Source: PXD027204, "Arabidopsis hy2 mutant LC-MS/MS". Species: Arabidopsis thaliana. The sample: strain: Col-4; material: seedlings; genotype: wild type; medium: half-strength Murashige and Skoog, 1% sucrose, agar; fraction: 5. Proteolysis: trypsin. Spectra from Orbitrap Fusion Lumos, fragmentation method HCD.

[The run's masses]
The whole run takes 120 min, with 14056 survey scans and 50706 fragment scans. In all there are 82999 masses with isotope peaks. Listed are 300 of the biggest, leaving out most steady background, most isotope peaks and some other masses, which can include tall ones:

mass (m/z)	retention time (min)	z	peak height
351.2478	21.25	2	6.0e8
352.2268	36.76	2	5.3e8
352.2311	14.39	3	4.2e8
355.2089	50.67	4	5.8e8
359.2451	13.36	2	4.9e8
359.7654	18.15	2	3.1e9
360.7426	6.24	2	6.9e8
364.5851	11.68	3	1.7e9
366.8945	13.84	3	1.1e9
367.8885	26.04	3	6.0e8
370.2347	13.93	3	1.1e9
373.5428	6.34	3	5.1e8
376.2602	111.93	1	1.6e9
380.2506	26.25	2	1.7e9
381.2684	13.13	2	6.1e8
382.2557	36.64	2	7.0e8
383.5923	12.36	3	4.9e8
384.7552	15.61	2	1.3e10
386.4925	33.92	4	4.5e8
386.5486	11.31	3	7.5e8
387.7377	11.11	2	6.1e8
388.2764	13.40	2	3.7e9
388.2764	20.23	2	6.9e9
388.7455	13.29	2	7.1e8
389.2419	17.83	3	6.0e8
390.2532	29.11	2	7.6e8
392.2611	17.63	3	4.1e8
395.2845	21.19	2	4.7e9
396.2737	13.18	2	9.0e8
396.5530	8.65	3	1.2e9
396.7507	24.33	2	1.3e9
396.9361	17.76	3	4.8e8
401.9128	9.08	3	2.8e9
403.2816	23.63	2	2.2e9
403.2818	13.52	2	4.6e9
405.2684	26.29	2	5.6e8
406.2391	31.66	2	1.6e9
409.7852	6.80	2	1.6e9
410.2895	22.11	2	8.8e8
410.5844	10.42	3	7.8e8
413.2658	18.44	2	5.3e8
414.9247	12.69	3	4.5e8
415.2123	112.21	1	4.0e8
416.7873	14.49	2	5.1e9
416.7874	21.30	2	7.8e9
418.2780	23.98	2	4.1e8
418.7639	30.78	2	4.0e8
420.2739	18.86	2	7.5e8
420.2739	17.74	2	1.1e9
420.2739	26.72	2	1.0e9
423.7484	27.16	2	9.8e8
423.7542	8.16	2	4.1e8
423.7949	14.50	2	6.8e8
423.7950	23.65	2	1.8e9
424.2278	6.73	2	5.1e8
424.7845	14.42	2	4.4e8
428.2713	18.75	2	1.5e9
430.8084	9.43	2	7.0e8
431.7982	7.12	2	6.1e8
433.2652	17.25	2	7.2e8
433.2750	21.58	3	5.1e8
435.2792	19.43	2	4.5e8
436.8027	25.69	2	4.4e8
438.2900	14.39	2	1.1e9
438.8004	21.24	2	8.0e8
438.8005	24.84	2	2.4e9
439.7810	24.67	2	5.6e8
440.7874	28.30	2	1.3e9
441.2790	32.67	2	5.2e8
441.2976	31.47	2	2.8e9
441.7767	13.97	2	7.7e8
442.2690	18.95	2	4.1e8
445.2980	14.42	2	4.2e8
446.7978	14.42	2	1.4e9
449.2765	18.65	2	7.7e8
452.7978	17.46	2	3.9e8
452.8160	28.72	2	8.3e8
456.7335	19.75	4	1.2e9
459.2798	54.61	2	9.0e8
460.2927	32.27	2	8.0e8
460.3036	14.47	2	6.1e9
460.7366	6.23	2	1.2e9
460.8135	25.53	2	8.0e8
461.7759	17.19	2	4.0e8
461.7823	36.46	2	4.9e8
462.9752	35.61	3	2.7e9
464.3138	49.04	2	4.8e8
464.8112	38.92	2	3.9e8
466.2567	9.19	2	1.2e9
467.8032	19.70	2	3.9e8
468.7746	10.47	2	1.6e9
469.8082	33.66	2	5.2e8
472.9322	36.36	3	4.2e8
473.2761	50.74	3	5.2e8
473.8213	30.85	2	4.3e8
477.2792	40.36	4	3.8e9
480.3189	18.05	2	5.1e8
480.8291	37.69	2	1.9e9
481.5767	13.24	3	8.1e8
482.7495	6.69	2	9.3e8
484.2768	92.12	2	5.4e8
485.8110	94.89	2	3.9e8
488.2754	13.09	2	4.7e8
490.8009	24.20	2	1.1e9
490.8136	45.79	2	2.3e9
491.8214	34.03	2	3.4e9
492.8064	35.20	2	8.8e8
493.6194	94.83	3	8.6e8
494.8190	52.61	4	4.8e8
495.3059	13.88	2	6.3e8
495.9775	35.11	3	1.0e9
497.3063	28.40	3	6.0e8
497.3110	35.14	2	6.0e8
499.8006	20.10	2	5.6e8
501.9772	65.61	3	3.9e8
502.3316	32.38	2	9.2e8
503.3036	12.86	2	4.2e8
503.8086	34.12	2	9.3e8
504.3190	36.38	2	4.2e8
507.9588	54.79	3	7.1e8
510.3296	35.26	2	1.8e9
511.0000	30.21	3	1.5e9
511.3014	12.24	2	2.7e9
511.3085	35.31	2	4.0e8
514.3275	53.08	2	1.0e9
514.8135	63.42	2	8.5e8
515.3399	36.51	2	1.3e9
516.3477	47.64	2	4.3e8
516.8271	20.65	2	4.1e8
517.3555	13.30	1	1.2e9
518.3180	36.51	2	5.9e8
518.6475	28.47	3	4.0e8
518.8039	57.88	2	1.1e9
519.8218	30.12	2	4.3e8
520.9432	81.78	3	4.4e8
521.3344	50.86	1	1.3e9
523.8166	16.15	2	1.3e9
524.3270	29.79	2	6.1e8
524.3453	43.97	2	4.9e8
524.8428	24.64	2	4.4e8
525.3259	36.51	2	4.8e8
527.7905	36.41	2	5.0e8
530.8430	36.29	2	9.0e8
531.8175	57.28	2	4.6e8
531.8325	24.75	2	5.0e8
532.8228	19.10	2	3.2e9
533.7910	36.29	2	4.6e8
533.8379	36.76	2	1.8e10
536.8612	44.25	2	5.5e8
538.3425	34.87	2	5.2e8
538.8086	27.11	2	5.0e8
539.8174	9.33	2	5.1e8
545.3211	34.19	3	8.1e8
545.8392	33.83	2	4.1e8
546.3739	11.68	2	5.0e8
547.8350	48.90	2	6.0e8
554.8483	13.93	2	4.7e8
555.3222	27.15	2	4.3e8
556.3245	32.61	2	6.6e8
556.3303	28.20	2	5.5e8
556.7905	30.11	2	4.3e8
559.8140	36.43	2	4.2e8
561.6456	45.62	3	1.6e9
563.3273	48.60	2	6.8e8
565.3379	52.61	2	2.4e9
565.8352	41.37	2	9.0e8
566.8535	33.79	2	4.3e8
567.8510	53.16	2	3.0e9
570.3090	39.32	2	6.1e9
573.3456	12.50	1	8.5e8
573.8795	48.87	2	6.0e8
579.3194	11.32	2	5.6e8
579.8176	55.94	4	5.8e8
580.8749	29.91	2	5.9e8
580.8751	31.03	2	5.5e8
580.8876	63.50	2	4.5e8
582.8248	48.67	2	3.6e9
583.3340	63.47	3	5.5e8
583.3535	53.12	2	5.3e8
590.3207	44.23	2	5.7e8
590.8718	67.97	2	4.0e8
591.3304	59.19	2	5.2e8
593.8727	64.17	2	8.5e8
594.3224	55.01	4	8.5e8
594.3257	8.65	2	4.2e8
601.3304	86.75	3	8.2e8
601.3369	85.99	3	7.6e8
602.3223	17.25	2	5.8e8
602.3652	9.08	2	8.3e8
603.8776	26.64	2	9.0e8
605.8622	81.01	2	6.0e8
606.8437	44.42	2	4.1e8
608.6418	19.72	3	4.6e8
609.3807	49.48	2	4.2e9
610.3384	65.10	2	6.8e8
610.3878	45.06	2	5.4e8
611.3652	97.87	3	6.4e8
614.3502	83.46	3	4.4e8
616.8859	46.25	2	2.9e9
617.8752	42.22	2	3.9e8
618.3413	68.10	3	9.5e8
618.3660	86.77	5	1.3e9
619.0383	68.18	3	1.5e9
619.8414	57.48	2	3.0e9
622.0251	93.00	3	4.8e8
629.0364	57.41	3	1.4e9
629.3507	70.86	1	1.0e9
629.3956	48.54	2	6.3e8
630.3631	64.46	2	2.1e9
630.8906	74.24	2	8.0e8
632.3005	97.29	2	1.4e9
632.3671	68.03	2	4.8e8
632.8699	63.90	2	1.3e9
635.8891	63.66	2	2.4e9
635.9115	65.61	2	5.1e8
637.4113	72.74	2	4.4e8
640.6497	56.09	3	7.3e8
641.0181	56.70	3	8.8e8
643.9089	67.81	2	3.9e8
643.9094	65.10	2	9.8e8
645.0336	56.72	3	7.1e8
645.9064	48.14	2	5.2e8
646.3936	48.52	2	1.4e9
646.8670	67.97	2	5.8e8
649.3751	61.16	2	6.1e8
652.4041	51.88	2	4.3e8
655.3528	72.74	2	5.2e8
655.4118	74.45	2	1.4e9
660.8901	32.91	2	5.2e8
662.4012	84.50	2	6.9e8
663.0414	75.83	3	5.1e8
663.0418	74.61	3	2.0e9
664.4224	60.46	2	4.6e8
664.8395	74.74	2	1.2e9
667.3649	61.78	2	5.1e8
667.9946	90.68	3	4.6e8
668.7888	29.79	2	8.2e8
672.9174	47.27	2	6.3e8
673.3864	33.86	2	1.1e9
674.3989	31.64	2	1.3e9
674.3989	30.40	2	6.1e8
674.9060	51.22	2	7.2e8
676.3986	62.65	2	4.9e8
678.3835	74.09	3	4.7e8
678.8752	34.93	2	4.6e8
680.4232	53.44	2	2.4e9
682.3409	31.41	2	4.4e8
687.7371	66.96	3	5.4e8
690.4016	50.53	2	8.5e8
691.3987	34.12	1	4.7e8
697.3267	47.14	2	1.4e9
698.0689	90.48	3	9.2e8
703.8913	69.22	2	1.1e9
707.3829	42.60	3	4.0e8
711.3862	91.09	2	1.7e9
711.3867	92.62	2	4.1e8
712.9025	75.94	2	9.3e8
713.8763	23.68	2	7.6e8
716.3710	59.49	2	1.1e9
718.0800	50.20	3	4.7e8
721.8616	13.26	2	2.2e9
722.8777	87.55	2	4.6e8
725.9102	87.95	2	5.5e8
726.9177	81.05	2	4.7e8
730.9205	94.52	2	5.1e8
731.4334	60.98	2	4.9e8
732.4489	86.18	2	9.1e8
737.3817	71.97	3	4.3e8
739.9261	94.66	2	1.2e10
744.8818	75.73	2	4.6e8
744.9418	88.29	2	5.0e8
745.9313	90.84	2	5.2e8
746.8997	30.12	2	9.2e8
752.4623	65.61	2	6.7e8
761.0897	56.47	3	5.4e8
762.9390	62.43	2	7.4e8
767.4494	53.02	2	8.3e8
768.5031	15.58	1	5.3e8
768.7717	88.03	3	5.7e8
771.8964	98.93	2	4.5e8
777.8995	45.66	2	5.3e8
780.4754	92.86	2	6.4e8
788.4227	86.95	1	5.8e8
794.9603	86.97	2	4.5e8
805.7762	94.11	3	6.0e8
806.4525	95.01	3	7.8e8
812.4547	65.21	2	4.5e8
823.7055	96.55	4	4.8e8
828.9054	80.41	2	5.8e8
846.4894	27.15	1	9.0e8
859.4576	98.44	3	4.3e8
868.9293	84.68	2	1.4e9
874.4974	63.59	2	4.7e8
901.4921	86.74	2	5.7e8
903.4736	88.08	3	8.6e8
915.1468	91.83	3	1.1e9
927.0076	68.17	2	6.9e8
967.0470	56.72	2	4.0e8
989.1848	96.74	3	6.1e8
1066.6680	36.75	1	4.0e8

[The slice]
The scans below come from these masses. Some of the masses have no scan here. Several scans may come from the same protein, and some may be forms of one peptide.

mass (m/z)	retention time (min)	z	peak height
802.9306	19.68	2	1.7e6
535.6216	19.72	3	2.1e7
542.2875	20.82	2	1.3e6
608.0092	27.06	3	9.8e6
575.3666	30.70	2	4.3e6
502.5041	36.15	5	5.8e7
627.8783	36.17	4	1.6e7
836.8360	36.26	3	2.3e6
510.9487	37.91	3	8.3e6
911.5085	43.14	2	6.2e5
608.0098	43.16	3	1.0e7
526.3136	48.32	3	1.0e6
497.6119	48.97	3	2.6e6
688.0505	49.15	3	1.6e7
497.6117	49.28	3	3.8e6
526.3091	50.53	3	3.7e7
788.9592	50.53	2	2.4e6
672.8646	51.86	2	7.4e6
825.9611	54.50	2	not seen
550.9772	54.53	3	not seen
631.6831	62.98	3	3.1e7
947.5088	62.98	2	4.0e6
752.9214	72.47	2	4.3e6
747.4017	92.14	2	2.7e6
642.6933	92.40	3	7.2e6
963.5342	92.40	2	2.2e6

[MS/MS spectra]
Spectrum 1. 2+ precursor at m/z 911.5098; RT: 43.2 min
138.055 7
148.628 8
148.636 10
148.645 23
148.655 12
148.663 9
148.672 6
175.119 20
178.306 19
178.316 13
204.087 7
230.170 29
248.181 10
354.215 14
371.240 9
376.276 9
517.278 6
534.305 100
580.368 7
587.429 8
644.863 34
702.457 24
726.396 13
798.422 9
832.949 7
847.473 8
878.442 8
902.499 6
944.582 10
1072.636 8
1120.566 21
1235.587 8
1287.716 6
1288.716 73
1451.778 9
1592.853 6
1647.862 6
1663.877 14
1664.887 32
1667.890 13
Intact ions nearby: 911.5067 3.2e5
Best hit: [TMT6plex]-K[TMT6plex]DLEQTDYPVR - 0.99
Marked peaks: 175.119 -> y1 | 230.170 -> whole tag | 354.215 -> y3-NH3 | 371.240 -> y3 | 517.278 -> y4-NH3 | 534.305 -> y4 | 587.429 -> b1 | 644.863 -> b7^2 | 702.457 -> b2 | 726.396 -> b8^2 | 878.442 -> y7 | 902.499 -> prec-H2O^2 | 944.582 -> b4 | 1072.636 -> b5 | 1120.566 -> y9 | 1235.587 -> y10 | 1288.716 -> b7 | 1451.778 -> b8

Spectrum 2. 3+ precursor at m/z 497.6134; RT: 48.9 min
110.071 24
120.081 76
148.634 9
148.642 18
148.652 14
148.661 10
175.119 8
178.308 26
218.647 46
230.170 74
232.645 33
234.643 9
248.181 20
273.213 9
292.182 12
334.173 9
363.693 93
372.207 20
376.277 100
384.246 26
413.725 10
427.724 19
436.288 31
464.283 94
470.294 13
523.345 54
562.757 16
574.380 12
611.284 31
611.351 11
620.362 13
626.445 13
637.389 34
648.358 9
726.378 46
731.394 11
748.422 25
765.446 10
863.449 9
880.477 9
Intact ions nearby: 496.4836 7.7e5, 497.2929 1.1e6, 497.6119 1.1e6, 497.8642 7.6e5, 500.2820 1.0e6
Best hit: [TMT6plex]-PHFDQNFK[TMT6plex] - 0.99
Marked peaks: 110.071 -> immonium H | 120.081 -> immonium F | 230.170 -> whole tag | 232.645 -> b2^2 | 363.693 -> b4^2 | 376.277 -> y1 | 427.724 -> b5^2 | 436.288 -> a2 | 464.283 -> b2 | 523.345 -> y2 | 611.351 -> b3 | 620.362 -> y3-NH3 | 637.389 -> y3 | 726.378 -> b4 | 748.422 -> y4-NH3 | 765.446 -> y4 | 863.449 -> y5-NH3 | 880.477 -> y5

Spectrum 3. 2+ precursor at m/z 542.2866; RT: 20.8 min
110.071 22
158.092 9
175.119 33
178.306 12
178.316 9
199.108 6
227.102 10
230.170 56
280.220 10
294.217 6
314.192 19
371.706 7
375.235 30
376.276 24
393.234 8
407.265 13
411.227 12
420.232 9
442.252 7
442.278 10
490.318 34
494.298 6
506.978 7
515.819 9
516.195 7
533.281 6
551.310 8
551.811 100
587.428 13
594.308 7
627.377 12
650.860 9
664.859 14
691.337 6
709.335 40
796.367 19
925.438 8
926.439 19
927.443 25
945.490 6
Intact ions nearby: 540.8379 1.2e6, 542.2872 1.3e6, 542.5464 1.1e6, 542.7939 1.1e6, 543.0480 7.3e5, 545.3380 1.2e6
Best hit: [TMT6plex]-YSNDSLR - 0.98
Marked peaks: 158.092 -> y1-NH3 | 175.119 -> y1 | 230.170 -> whole tag | 375.235 -> y3 | 393.234 -> b1 | 533.281 -> prec-H2O^2 | 594.308 -> b3 | 691.337 -> y6 | 709.335 -> b4 | 796.367 -> b5

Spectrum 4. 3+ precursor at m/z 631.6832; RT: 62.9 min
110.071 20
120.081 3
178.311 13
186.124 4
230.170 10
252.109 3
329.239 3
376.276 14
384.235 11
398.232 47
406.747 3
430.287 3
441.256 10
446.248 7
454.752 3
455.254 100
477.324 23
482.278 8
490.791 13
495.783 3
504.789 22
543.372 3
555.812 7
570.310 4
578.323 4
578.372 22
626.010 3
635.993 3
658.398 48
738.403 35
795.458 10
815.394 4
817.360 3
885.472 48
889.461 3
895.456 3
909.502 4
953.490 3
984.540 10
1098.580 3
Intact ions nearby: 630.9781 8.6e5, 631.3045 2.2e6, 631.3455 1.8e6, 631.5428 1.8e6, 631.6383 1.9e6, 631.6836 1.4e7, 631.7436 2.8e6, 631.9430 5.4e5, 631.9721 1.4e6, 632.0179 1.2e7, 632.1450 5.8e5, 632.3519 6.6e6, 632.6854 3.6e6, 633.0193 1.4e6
Best hit: [TMT6plex]-VTIDHNVFC[Carbamidomethyl]TTK[TMT6plex] - 0.99
Marked peaks: 110.071 -> immonium H | 120.081 -> immonium F | 230.170 -> whole tag | 252.109 -> int. HN | 329.239 -> b1 | 376.276 -> y1 | 398.232 -> b5^2 | 430.287 -> b2 | 446.248 -> b6-H2O^2 | 455.254 -> b6^2 | 477.324 -> y2 | 495.783 -> b7-H2O^2 | 504.789 -> b7^2 | 543.372 -> b3 | 578.323 -> b8^2 | 578.372 -> y3 | 626.010 -> prec-NH3^3 | 658.398 -> b4 | 738.403 -> y4 | 795.458 -> b5 | 885.472 -> y5 | 909.502 -> b6 | 984.540 -> y6 | 1098.580 -> y7

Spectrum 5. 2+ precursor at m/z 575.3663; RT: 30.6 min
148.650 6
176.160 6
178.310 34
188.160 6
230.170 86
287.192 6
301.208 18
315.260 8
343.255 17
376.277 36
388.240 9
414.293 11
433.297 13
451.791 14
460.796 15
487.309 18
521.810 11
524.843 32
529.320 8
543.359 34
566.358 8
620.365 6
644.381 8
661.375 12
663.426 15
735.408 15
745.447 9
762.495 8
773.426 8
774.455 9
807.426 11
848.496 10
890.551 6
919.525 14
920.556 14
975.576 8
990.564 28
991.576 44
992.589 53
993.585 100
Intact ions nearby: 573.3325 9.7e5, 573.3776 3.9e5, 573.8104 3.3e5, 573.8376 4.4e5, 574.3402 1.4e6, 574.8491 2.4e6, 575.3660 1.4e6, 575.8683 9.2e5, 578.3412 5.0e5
Best hit: [TMT6plex]-GTVSSIK[TMT6plex] - 0.65; else [TMT6plex]-ASVSSLK[TMT6plex] - 0.10; else anything else - 0.25
Another sequence also explains some of the peaks.
Marked peaks under the best match: 230.170 -> whole tag | 287.192 -> b1 | 376.277 -> y1 | 388.240 -> b2 | 487.309 -> b3 | 566.358 -> prec-H2O^2 | 661.375 -> b5 | 663.426 -> y4 | 762.495 -> y5 | 774.455 -> b6

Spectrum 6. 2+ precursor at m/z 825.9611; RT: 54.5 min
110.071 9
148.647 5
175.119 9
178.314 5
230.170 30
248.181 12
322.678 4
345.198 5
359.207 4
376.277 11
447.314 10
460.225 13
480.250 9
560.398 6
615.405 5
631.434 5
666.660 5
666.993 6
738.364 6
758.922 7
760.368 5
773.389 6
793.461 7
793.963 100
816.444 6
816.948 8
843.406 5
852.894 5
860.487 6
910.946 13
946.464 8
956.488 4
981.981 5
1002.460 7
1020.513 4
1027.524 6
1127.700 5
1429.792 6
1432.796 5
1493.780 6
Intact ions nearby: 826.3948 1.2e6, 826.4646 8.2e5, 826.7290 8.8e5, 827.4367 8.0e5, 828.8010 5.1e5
Best hit: [TMT6plex]-DDQTAM[Oxidation]LALAK[TMT6plex] - 0.99
Marked peaks: 230.170 -> whole tag | 345.198 -> b1 | 376.277 -> y1 | 447.314 -> y2 | 460.225 -> b2 | 560.398 -> y3 | 631.434 -> y4 | 760.368 -> b5 | 793.963 -> prec-CH4SO^2 | 843.406 -> b6-CH4SO | 956.488 -> b7-CH4SO | 1027.524 -> b8-CH4SO | 1127.700 -> y9-CH4SO

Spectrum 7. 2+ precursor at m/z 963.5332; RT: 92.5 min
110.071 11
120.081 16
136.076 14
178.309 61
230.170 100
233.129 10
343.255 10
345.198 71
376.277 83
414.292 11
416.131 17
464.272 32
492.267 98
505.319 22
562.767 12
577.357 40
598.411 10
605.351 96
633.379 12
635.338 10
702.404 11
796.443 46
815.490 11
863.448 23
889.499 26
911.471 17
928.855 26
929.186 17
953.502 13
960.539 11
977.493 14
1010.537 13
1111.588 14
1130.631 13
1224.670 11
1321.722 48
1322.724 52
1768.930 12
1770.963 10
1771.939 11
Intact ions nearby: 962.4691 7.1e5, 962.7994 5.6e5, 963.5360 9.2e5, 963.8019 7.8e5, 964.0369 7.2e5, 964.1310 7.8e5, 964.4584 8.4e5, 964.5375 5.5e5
Best hit: [TMT6plex]-DFLPLTVDYQEK[TMT6plex] - 0.99
Marked peaks: 120.081 -> immonium F | 136.076 -> immonium Y | 230.170 -> whole tag | 345.198 -> b1 | 376.277 -> y1 | 464.272 -> a2 | 492.267 -> b2 | 505.319 -> y2 | 577.357 -> a3 | 605.351 -> b3 | 633.379 -> y3 | 702.404 -> b4 | 796.443 -> y4 | 815.490 -> b5 | 911.471 -> y5 | 1010.537 -> y6 | 1111.588 -> y7 | 1130.631 -> b8 | 1224.670 -> y8 | 1321.722 -> y9 | 1322.724 -> y9+i

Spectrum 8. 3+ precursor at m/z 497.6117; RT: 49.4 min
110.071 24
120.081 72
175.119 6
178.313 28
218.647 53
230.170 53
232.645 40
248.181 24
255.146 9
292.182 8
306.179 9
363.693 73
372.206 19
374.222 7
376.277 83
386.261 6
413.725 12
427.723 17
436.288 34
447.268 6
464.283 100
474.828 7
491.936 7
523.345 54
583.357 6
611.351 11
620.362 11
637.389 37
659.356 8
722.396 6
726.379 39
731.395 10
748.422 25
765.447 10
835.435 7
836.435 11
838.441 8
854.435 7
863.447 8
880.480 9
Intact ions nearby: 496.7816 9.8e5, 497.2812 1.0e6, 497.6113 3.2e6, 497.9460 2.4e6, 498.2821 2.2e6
Same precursor as scan 2. Shared peaks include scan 2's b4, b4^2, b5^2, y1, y2, y3, y4 and y5.
Best hit: [TMT6plex]-PHFDQNFK[TMT6plex] - 0.99
Marked peaks: 110.071 -> immonium H | 120.081 -> immonium F | 230.170 -> whole tag | 232.645 -> b2^2 | 306.179 -> b3^2 | 363.693 -> b4^2 | 376.277 -> y1 | 427.723 -> b5^2 | 436.288 -> a2 | 464.283 -> b2 | 491.936 -> prec-NH3^3 | 523.345 -> y2 | 583.357 -> a3 | 611.351 -> b3 | 620.362 -> y3-NH3 | 637.389 -> y3 | 726.379 -> b4 | 748.422 -> y4-NH3 | 765.447 -> y4 | 836.435 -> b5-H2O | 854.435 -> b5 | 863.447 -> y5-NH3 | 880.480 -> y5

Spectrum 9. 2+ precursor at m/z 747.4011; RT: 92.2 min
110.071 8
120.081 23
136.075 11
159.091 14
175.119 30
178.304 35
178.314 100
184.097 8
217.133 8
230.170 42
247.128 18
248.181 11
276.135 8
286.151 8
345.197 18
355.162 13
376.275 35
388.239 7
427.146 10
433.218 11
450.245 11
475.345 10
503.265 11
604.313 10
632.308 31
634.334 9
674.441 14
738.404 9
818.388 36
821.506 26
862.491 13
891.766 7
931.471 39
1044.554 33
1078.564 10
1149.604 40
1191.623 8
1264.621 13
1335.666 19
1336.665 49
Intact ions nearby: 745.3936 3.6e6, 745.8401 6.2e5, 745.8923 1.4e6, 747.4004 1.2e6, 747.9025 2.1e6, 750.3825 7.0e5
Best hit: [TMT6plex]-DASEWLIFQR - 0.99
Marked peaks: 120.081 -> immonium F | 159.091 -> immonium W | 175.119 -> y1 | 230.170 -> whole tag | 276.135 -> int. FQ | 286.151 -> y2-NH3 | 345.197 -> b1 | 388.239 -> a2 | 433.218 -> y3-NH3 | 450.245 -> y3 | 503.265 -> b3 | 604.313 -> a4 | 632.308 -> b4 | 818.388 -> b5 | 862.491 -> y6 | 931.471 -> b6 | 1044.554 -> b7 | 1078.564 -> y8 | 1149.604 -> y9 | 1191.623 -> b8

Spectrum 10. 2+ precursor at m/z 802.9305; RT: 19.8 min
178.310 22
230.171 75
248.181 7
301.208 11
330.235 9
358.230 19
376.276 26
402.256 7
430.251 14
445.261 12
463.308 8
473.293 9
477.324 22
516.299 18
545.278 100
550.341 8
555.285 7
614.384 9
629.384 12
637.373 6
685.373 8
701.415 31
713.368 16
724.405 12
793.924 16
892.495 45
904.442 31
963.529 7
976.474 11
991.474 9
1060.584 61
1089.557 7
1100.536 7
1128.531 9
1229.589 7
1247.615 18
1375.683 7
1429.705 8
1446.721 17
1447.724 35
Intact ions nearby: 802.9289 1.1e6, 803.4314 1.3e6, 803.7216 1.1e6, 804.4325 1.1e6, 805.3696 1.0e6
Best hit: [TMT6plex]-QSALC[Carbamidomethyl]DSHTK[TMT6plex] - 0.99
Marked peaks: 230.171 -> whole tag | 330.235 -> a1 | 358.230 -> b1 | 376.276 -> y1 | 445.261 -> b2 | 477.324 -> y2 | 516.299 -> b3 | 545.278 -> y7^2 | 614.384 -> y3 | 629.384 -> b4 | 701.415 -> y4 | 793.924 -> prec-H2O^2 | 904.442 -> b6 | 976.474 -> y6 | 991.474 -> b7 | 1089.557 -> y7 | 1100.536 -> a8 | 1128.531 -> b8 | 1229.589 -> b9

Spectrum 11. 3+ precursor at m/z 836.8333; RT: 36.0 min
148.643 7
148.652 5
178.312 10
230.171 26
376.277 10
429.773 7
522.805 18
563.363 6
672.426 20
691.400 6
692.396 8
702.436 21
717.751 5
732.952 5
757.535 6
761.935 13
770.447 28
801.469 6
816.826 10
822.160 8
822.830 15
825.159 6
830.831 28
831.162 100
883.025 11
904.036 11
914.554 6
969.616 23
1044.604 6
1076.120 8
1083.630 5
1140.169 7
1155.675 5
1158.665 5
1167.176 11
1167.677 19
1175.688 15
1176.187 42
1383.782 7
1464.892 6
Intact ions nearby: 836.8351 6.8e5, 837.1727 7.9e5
Best hit: [TMT6plex]-IGK[TMT6plex]PDRPLEGERPAGTK[TMT6plex] - 0.99
Marked peaks: 230.171 -> whole tag | 376.277 -> y1 | 429.773 -> y6^2 | 522.805 -> y8^2 | 563.363 -> b6^2 | 692.396 -> y11^2 | 702.436 -> y5 | 732.952 -> b9^2 | 757.535 -> b3 | 761.935 -> y12-NH3^2 | 770.447 -> y12^2 | 830.831 -> prec-H2O^3 | 831.162 -> prec-NH3^3 | 904.036 -> b12^2 | 969.616 -> b5 | 1044.604 -> y8 | 1083.630 -> y16^2 | 1383.782 -> y11 | 1464.892 -> b9

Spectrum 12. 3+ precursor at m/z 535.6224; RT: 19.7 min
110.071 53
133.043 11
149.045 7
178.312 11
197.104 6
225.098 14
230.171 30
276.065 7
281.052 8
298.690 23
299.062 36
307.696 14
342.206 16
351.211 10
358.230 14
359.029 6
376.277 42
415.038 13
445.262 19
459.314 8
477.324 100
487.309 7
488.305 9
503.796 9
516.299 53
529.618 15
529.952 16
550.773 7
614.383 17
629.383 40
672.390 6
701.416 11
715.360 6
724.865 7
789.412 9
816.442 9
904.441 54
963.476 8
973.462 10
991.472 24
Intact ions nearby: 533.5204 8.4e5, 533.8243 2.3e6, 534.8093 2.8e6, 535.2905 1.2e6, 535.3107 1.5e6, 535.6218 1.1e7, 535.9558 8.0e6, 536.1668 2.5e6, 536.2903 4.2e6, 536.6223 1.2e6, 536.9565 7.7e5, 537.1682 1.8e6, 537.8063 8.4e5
The same neutral mass as scan 10, at another charge and at about the same time. Recurring here: scan 10's b3, b4, b6, b7, y1, y2, y3 and y4.
Best hit: [TMT6plex]-QSALC[Carbamidomethyl]DSHTK[TMT6plex] - 0.99
Marked peaks: 110.071 -> immonium H | 133.043 -> immonium C(cam) | 197.104 -> int. SH-CO | 225.098 -> int. SH | 230.171 -> whole tag | 276.065 -> int. C[Carbamidomethyl]D | 298.690 -> y3-H2O^2 | 307.696 -> y3^2 | 342.206 -> y4-H2O^2 | 351.211 -> y4^2 | 358.230 -> b1 | 376.277 -> y1 | 445.262 -> b2 | 459.314 -> y2-H2O | 477.324 -> y2 | 488.305 -> a3 | 516.299 -> b3 | 529.618 -> prec-H2O^3 | 529.952 -> prec-H2O^3+i | 614.383 -> y3 | 629.383 -> b4 | 701.416 -> y4 | 789.412 -> b5 | 816.442 -> y5 | 904.441 -> b6 | 963.476 -> a7 | 973.462 -> b7-H2O | 991.472 -> b7

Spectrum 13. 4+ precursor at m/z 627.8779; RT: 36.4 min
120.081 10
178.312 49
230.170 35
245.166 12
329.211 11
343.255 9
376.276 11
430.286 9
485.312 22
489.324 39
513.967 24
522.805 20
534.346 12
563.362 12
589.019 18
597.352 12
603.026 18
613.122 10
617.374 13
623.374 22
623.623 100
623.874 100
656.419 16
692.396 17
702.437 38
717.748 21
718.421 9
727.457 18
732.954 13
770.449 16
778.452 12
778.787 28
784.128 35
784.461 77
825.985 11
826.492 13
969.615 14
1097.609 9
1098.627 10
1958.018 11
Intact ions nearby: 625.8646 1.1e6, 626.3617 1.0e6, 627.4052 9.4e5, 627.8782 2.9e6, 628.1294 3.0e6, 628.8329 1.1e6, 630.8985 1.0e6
The same neutral mass as scan 11, in a different charge state and at about the same time. Shared peaks include that scan's b5, b6^2, b9^2, y1, y5, y8^2, y11^2 and y12^2.
Best hit: [TMT6plex]-IGK[TMT6plex]PDRPLEGERPAGTK[TMT6plex] - 0.99
Marked peaks: 230.170 -> whole tag | 343.255 -> b1 | 376.276 -> y1 | 485.312 -> b5^2 | 513.967 -> y12^3 | 522.805 -> y8^2 | 534.346 -> y3 | 563.362 -> b6^2 | 603.026 -> b12^3 | 623.374 -> prec-H2O^4 | 623.623 -> prec-NH3^4 | 623.874 -> prec-NH3^4+i | 692.396 -> y11^2 | 702.437 -> y5 | 732.954 -> b9^2 | 770.449 -> y12^2 | 825.985 -> b11^2 | 826.492 -> b11^2+i | 969.615 -> b5

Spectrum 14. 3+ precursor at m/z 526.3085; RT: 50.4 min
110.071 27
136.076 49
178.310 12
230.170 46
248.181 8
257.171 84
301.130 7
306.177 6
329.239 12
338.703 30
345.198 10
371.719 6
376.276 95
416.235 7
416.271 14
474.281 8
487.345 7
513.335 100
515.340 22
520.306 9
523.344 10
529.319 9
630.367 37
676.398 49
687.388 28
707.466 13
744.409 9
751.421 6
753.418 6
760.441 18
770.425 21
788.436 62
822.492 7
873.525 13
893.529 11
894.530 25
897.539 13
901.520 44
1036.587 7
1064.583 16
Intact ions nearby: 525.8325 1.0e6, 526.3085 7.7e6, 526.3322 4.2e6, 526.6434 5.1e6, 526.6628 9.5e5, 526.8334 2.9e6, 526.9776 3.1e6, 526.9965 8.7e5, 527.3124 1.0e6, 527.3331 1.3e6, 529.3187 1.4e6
Best hit: [TMT6plex]-VSVN[Deamidated]GTLYHK[TMT6plex] - 0.99
Marked peaks: 110.071 -> immonium H | 136.076 -> immonium Y | 230.170 -> whole tag | 257.171 -> y2^2 | 301.130 -> int. YH | 329.239 -> b1 | 338.703 -> y3^2 | 376.276 -> y1 | 416.271 -> b2 | 474.281 -> y6^2 | 487.345 -> a3 | 513.335 -> y2 | 515.340 -> b3 | 520.306 -> prec-H2O^3 | 630.367 -> b4 | 676.398 -> y3 | 687.388 -> b5 | 760.441 -> a6 | 770.425 -> b6-H2O | 788.436 -> b6 | 873.525 -> a7 | 901.520 -> b7 | 1036.587 -> a8 | 1064.583 -> b8

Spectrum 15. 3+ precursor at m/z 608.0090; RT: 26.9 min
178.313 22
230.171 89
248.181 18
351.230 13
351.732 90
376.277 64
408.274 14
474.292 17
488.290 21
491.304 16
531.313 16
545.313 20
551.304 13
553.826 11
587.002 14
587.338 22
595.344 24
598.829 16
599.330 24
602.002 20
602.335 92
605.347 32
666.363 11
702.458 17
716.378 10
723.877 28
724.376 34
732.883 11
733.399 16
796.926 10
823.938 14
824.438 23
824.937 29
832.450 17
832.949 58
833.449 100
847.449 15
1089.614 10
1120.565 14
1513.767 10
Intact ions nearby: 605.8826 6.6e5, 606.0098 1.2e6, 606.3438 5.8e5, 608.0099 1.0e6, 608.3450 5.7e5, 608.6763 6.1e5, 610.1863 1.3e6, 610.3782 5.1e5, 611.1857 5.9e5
Best hit: [TMT6plex]-K[TMT6plex]DLEQTDYPVR - 0.90
Marked peaks: 230.171 -> whole tag | 351.732 -> b2^2 | 408.274 -> b3^2 | 602.002 -> prec-H2O^3 | 602.335 -> prec-NH3^3 | 702.458 -> b2 | 1120.565 -> y9

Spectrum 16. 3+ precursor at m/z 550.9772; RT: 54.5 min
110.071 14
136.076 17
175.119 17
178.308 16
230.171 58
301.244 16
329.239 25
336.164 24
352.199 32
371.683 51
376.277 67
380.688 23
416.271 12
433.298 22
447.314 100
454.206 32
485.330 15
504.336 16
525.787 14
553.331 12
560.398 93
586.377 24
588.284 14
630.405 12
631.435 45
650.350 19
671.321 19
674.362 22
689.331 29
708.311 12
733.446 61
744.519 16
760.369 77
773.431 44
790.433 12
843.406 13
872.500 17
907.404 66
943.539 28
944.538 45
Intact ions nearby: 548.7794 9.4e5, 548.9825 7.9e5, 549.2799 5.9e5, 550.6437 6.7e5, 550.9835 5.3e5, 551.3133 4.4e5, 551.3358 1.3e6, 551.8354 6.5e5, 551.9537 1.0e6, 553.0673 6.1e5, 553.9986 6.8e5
The same neutral mass as scan 6, at another charge and at about the same time. Shared peaks include that scan's b5, y1, y2, y3 and y4.
Best hit: [TMT6plex]-DDQTAM[Oxidation]LALAK[TMT6plex] - 0.99
Marked peaks: 230.171 -> whole tag | 376.277 -> y1 | 447.314 -> y2 | 560.398 -> y3 | 588.284 -> b3 | 631.435 -> y4 | 671.321 -> b4-H2O | 689.331 -> b4 | 744.519 -> y5 | 760.369 -> b5 | 843.406 -> b6-CH4SO | 907.404 -> b6

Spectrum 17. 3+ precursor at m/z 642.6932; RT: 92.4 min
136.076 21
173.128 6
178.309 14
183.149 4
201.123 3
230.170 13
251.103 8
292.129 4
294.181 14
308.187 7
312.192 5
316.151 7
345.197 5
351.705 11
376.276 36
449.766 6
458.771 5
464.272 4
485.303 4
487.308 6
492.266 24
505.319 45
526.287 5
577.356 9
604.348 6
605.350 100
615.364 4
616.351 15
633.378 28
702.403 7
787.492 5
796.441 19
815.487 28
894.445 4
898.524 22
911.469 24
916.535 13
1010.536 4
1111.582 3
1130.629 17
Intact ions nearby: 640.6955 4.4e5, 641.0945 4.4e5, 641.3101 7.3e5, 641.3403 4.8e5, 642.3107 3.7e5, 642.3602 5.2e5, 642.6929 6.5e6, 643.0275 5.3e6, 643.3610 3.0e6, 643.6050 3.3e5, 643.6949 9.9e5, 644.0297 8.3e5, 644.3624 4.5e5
The same neutral mass as scan 7, in a different charge state and at about the same time. The peaks in common include that scan's b8, y1, y2, y3, y4, y5, y6 and y7.
Best hit: [TMT6plex]-DFLPLTVDYQEK[TMT6plex] - 0.99
Marked peaks: 136.076 -> immonium Y | 173.128 -> int. TV-CO | 201.123 -> int. TV | 230.170 -> whole tag | 292.129 -> int. YQ | 294.181 -> int. PLT-H2O | 308.187 -> y3-H2O^2 | 312.192 -> int. PLT | 316.151 -> int. TVD | 345.197 -> b1 | 376.276 -> y1 | 464.272 -> a2 | 487.308 -> y2-H2O | 492.266 -> b2 | 505.319 -> y2 | 526.287 -> int. PLTVD | 577.356 -> a3 | 605.350 -> b3 | 615.364 -> y3-H2O | 616.351 -> y3-NH3 | 633.378 -> y3 | 702.403 -> b4 | 787.492 -> a5 | 796.441 -> y4 | 815.487 -> b5 | 894.445 -> y5-NH3 | 898.524 -> b6-H2O | 911.469 -> y5 | 916.535 -> b6 | 1010.536 -> y6 | 1111.582 -> y7 | 1130.629 -> b8

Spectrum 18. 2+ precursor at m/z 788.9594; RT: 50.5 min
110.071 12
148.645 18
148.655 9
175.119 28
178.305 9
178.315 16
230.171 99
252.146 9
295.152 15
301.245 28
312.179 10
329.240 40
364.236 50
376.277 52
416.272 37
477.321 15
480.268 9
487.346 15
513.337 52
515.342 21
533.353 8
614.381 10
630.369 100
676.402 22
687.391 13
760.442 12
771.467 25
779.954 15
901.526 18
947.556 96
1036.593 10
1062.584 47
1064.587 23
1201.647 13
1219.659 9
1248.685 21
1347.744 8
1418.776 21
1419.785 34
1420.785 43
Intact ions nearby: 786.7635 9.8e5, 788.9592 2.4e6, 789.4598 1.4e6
Same neutral mass as scan 14, at another charge and at about the same time. The peaks in common include scan 14's b3, b4, b5, b7, b8, y1, y2 and y3.
Best hit: [TMT6plex]-VSVN[Deamidated]GTLYHK[TMT6plex] - 0.99
Marked peaks: 110.071 -> immonium H | 230.171 -> whole tag | 301.245 -> a1 | 329.240 -> b1 | 376.277 -> y1 | 416.272 -> b2 | 487.346 -> a3 | 513.337 -> y2 | 515.342 -> b3 | 630.369 -> b4 | 676.402 -> y3 | 687.391 -> b5 | 779.954 -> prec-H2O^2 | 901.526 -> b7 | 947.556 -> y6 | 1036.593 -> a8 | 1062.584 -> y7 | 1064.587 -> b8 | 1201.647 -> b9 | 1248.685 -> y9

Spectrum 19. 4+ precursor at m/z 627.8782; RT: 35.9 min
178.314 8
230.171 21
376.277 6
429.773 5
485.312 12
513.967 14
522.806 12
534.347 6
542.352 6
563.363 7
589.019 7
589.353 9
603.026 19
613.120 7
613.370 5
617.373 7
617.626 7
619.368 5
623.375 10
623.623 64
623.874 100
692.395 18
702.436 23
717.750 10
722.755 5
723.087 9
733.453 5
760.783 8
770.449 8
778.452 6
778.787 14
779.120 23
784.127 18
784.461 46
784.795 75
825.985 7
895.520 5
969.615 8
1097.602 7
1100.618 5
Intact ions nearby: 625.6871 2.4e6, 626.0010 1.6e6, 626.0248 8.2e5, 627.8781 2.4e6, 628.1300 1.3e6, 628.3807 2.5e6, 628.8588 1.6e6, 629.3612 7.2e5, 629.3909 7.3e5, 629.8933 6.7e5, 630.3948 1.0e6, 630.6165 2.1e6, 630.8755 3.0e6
The same precursor as scan 13. Shared peaks include scan 13's b12^3, y1, y3, y5, y8^2, y11^2, y12^2 and y12^3.
Best hit: [TMT6plex]-IGK[TMT6plex]PDRPLEGERPAGTK[TMT6plex] - 0.99
Marked peaks: 230.171 -> whole tag | 376.277 -> y1 | 429.773 -> y6^2 | 485.312 -> b5^2 | 513.967 -> y12^3 | 522.806 -> y8^2 | 534.347 -> y3 | 563.363 -> b6^2 | 603.026 -> b12^3 | 623.375 -> prec-H2O^4 | 623.623 -> prec-NH3^4 | 623.874 -> prec-NH3^4+i | 692.395 -> y11^2 | 702.436 -> y5 | 722.755 -> y16^3 | 723.087 -> y16^3+i | 770.449 -> y12^2 | 825.985 -> b11^2 | 895.520 -> b12-NH3^2 | 969.615 -> b5

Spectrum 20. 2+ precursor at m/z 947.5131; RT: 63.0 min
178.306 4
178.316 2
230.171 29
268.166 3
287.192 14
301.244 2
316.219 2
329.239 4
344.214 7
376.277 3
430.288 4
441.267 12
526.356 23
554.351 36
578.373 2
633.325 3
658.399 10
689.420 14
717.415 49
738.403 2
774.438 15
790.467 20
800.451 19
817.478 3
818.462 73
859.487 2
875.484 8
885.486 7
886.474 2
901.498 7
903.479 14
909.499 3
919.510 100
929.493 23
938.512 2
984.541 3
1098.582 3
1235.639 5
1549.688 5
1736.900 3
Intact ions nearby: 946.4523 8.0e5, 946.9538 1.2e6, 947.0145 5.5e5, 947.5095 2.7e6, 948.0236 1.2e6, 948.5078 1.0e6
Best hit: [TMT6plex]-VTIDHNVFC[Carbamidomethyl]TTK[TMT6plex] with an M+1 precursor - 0.90
Marked peaks: 230.171 -> whole tag | 301.244 -> a1 | 329.239 -> b1 | 376.277 -> y1 | 430.288 -> b2 | 578.373 -> y3 | 658.399 -> b4 | 738.403 -> y4 | 909.499 -> b6 | 938.512 -> prec-NH3^2 | 984.541 -> y6 | 1098.582 -> y7 | 1235.639 -> y8

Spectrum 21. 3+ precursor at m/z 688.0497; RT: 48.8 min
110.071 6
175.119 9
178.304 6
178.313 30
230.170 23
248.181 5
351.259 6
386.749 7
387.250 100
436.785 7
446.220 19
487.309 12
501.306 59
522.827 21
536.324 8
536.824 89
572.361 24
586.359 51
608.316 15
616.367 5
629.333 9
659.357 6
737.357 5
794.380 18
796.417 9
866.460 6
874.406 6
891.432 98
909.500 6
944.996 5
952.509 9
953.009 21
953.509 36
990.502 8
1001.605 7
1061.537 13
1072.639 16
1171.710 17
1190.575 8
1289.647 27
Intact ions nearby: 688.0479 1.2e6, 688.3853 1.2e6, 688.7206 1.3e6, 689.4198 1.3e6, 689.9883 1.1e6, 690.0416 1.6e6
Best hit: [TMT6plex]-AK[TMT6plex]DVEAVPGEGFQTR - 0.99
Marked peaks: 175.119 -> y1 | 230.170 -> whole tag | 387.250 -> b3^2 | 436.785 -> b4^2 | 446.220 -> y8^2 | 501.306 -> b5^2 | 536.824 -> b6^2 | 572.361 -> int. K[TMT6plex]DV | 586.359 -> b7^2 | 608.316 -> y5 | 737.357 -> y6 | 794.380 -> y7 | 874.406 -> y8-NH3 | 891.432 -> y8 | 990.502 -> y9 | 1001.605 -> b5 | 1061.537 -> y10 | 1072.639 -> b6 | 1171.710 -> b7 | 1190.575 -> y11 | 1289.647 -> y12

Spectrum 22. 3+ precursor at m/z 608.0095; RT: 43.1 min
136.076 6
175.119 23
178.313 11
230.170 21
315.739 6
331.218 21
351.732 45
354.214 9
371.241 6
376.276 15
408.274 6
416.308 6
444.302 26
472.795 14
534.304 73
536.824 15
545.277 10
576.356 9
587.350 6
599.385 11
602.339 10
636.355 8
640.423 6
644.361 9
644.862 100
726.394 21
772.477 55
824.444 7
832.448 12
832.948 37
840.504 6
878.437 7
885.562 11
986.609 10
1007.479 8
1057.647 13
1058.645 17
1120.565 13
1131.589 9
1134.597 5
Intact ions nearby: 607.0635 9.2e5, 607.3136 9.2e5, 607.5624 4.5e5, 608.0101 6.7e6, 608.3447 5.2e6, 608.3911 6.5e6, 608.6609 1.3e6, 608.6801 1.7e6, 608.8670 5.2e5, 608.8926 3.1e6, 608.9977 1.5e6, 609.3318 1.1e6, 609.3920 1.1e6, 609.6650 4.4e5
The same precursor as scan 15, but 16 min later. The peaks in common include that scan's b2^2, b3^2 and y9.
Best hit: [TMT6plex]-K[TMT6plex]DLEQTDYPVR - 0.99
Marked peaks: 136.076 -> immonium Y | 175.119 -> y1 | 230.170 -> whole tag | 351.732 -> b2^2 | 354.214 -> y3-NH3 | 371.241 -> y3 | 408.274 -> b3^2 | 472.795 -> b4^2 | 534.304 -> y4 | 536.824 -> b5^2 | 587.350 -> b6^2 | 602.339 -> prec-NH3^3 | 636.355 -> b7-NH3^2 | 644.862 -> b7^2 | 726.394 -> b8^2 | 878.437 -> y7 | 1007.479 -> y8 | 1120.565 -> y9

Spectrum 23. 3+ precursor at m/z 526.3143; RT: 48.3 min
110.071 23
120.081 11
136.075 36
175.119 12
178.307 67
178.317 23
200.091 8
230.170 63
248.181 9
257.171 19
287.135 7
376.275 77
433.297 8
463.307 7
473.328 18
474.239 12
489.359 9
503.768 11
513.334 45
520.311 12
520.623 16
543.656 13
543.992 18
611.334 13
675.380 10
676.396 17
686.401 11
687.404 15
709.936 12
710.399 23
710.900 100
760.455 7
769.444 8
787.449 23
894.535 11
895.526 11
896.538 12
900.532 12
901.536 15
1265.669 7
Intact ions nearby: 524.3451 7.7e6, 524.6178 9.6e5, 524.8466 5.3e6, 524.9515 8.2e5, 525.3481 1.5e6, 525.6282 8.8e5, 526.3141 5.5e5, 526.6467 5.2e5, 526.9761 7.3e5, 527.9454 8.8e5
Best hit: [TMT6plex]-VSVNGTLYHK[TMT6plex] with an M+1 precursor - 0.99
Marked peaks: 110.071 -> immonium H | 136.075 -> immonium Y | 230.170 -> whole tag | 257.171 -> y2^2 | 376.275 -> y1 | 513.334 -> y2 | 676.396 -> y3 | 686.401 -> b5 | 687.404 -> b5+i | 769.444 -> b6-H2O | 787.449 -> b6 | 900.532 -> b7 | 901.536 -> b7+i

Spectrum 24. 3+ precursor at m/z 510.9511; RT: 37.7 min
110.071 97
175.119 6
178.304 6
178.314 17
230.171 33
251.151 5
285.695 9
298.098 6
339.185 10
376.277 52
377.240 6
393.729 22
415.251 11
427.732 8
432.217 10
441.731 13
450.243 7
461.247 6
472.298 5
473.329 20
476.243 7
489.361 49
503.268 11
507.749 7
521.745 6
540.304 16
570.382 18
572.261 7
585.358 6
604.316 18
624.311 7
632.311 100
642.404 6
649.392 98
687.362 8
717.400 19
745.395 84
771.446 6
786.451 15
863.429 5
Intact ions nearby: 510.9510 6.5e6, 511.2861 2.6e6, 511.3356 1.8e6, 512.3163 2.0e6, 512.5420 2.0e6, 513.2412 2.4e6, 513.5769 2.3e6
Best hit: [TMT6plex]-DGTELHC[Carbamidomethyl]LK[TMT6plex] - 0.99
Marked peaks: 110.071 -> immonium H | 230.171 -> whole tag | 251.151 -> int. LH | 298.098 -> int. HC[Carbamidomethyl] | 376.277 -> y1 | 393.729 -> y4^2 | 441.731 -> b6^2 | 489.361 -> y2 | 503.268 -> b3 | 521.745 -> b7^2 | 604.316 -> a4 | 632.311 -> b4 | 649.392 -> y3 | 717.400 -> a5 | 745.395 -> b5 | 786.451 -> y4

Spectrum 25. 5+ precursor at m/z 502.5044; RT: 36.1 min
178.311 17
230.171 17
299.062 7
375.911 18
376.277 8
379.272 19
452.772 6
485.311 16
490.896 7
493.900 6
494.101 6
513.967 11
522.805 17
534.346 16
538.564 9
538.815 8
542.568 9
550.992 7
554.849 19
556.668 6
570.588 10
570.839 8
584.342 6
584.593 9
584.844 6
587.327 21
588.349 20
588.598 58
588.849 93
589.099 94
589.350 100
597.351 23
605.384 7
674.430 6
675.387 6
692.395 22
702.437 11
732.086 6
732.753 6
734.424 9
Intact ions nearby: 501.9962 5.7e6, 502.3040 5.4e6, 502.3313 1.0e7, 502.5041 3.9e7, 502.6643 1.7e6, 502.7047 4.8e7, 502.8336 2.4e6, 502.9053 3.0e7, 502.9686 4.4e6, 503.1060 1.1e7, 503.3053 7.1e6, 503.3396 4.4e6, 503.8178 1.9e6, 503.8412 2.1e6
The same neutral mass as scan 19, in a different charge state and at about the same time. Shared peaks include scan 19's b5^2, y1, y3, y5, y8^2, y11^2 and y12^3.
Best hit: [TMT6plex]-IGK[TMT6plex]PDRPLEGERPAGTK[TMT6plex] - 0.99
Marked peaks: 230.171 -> whole tag | 375.911 -> b6^3 | 376.277 -> y1 | 379.272 -> b3^2 | 485.311 -> b5^2 | 513.967 -> y12^3 | 522.805 -> y8^2 | 534.346 -> y3 | 550.992 -> b11^3 | 554.849 -> b6-NH3^2 | 587.327 -> y9^2 | 605.384 -> y4 | 692.395 -> y11^2 | 702.437 -> y5

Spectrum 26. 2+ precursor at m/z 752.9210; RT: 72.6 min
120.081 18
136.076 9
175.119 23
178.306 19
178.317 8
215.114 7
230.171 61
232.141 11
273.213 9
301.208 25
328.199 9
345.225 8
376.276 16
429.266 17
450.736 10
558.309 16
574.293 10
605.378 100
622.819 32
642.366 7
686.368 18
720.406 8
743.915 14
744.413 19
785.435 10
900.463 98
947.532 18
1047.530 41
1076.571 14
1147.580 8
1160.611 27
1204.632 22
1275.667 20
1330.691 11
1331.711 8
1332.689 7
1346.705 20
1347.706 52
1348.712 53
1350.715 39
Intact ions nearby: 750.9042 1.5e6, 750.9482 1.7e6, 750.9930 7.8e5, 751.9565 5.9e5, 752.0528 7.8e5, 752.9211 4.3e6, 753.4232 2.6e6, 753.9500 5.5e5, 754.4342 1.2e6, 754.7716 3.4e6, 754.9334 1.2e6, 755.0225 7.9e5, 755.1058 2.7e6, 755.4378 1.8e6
Best hit: [TMT6plex]-AQEQVDFIIGR - 0.99
Marked peaks: 120.081 -> immonium F | 175.119 -> y1 | 215.114 -> y2-NH3 | 230.171 -> whole tag | 232.141 -> y2 | 273.213 -> a1 | 301.208 -> b1 | 328.199 -> y3-NH3 | 345.225 -> y3 | 429.266 -> b2 | 558.309 -> b3 | 605.378 -> y5 | 686.368 -> b4 | 720.406 -> y6 | 743.915 -> prec-H2O^2 | 744.413 -> prec-NH3^2 | 785.435 -> b5 | 900.463 -> b6 | 947.532 -> y8 | 1047.530 -> b7 | 1076.571 -> y9 | 1160.611 -> b8 | 1204.632 -> y10

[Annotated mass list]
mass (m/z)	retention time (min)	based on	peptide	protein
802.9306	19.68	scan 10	[TMT6plex]-QSALC[Carbamidomethyl]DSHTK[TMT6plex]	PP2AB2
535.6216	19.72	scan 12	[TMT6plex]-QSALC[Carbamidomethyl]DSHTK[TMT6plex]	PP2AB2
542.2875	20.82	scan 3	[TMT6plex]-YSNDSLR	PNP2
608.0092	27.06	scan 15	[TMT6plex]-K[TMT6plex]DLEQTDYPVR	PP2AB2
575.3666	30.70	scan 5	[TMT6plex]-GTVSSIK[TMT6plex] (uncertain)	PNP2, if the peptide is right
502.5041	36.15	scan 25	[TMT6plex]-IGK[TMT6plex]PDRPLEGERPAGTK[TMT6plex]	WLIM1
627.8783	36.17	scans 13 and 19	[TMT6plex]-IGK[TMT6plex]PDRPLEGERPAGTK[TMT6plex]	WLIM1
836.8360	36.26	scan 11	[TMT6plex]-IGK[TMT6plex]PDRPLEGERPAGTK[TMT6plex]	WLIM1
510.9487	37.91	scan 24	[TMT6plex]-DGTELHC[Carbamidomethyl]LK[TMT6plex]	non-specific serine/threonine protein kinase (A0A7G2EMW4)
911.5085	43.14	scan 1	[TMT6plex]-K[TMT6plex]DLEQTDYPVR	PP2AB2
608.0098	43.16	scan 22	[TMT6plex]-K[TMT6plex]DLEQTDYPVR	PP2AB2
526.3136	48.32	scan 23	[TMT6plex]-VSVNGTLYHK[TMT6plex] with an M+1 precursor	WLIM1
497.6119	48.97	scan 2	[TMT6plex]-PHFDQNFK[TMT6plex]	WLIM1
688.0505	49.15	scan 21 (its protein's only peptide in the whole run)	[TMT6plex]-AK[TMT6plex]DVEAVPGEGFQTR	PIP2-1 (rests on one peptide)
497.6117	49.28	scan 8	[TMT6plex]-PHFDQNFK[TMT6plex]	WLIM1
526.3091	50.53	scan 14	[TMT6plex]-VSVN[Deamidated]GTLYHK[TMT6plex]	WLIM1
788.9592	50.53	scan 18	[TMT6plex]-VSVN[Deamidated]GTLYHK[TMT6plex]	WLIM1
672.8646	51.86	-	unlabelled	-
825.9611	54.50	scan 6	[TMT6plex]-DDQTAM[Oxidation]LALAK[TMT6plex]	TMK4
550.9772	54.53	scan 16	[TMT6plex]-DDQTAM[Oxidation]LALAK[TMT6plex]	TMK4
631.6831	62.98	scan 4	[TMT6plex]-VTIDHNVFC[Carbamidomethyl]TTK[TMT6plex]	TMK4
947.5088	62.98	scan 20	[TMT6plex]-VTIDHNVFC[Carbamidomethyl]TTK[TMT6plex] with an M+1 precursor	TMK4
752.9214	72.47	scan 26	[TMT6plex]-AQEQVDFIIGR	PNP2
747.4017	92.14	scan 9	[TMT6plex]-DASEWLIFQR	non-specific serine/threonine protein kinase (A0A7G2EMW4) (or a close relative)
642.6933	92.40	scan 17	[TMT6plex]-DFLPLTVDYQEK[TMT6plex]	PNP2
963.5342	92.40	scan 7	[TMT6plex]-DFLPLTVDYQEK[TMT6plex]	PNP2

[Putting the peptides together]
- Scans 1, 10, 12, 15 and 22: 2 peptides of Serine/threonine protein phosphatase 2A 55 kDa regulatory subunit B beta isoform (PP2AB2, Q39247). These scans cover residues 76-86 and 303-312 of its 501 residues.
- Scans 2, 8, 11, 13, 14, 18, 19, 23 and 25: 3 peptides of LIM domain-containing protein WLIM1 (WLIM1, Q94JX5). These scans cover residues 60-67, 82-98 and 123-132 of its 190 residues.
- Scans 3, 7, 17 and 26: 3 peptides of Polyribonucleotide nucleotidyltransferase 2, mitochondrial (PNP2, Q9S7G6). These scans cover residues 102-113, 616-622 and 663-673 of its 991 residues. Scan 5 may belong here too.
- Scans 4, 6, 16 and 20: 2 peptides of Receptor-like kinase TMK4 (TMK4, Q9LK43). These scans cover residues 25-35 and 302-313 of its 928 residues.
- Scans 9 and 24: 2 peptides of non-specific serine/threonine protein kinase (AT9943_LOCUS10631, A0A7G2EMW4). These scans cover residues 192-200 and 795-804 of its 1026 residues. 1 of the peptides could also come from a close relative.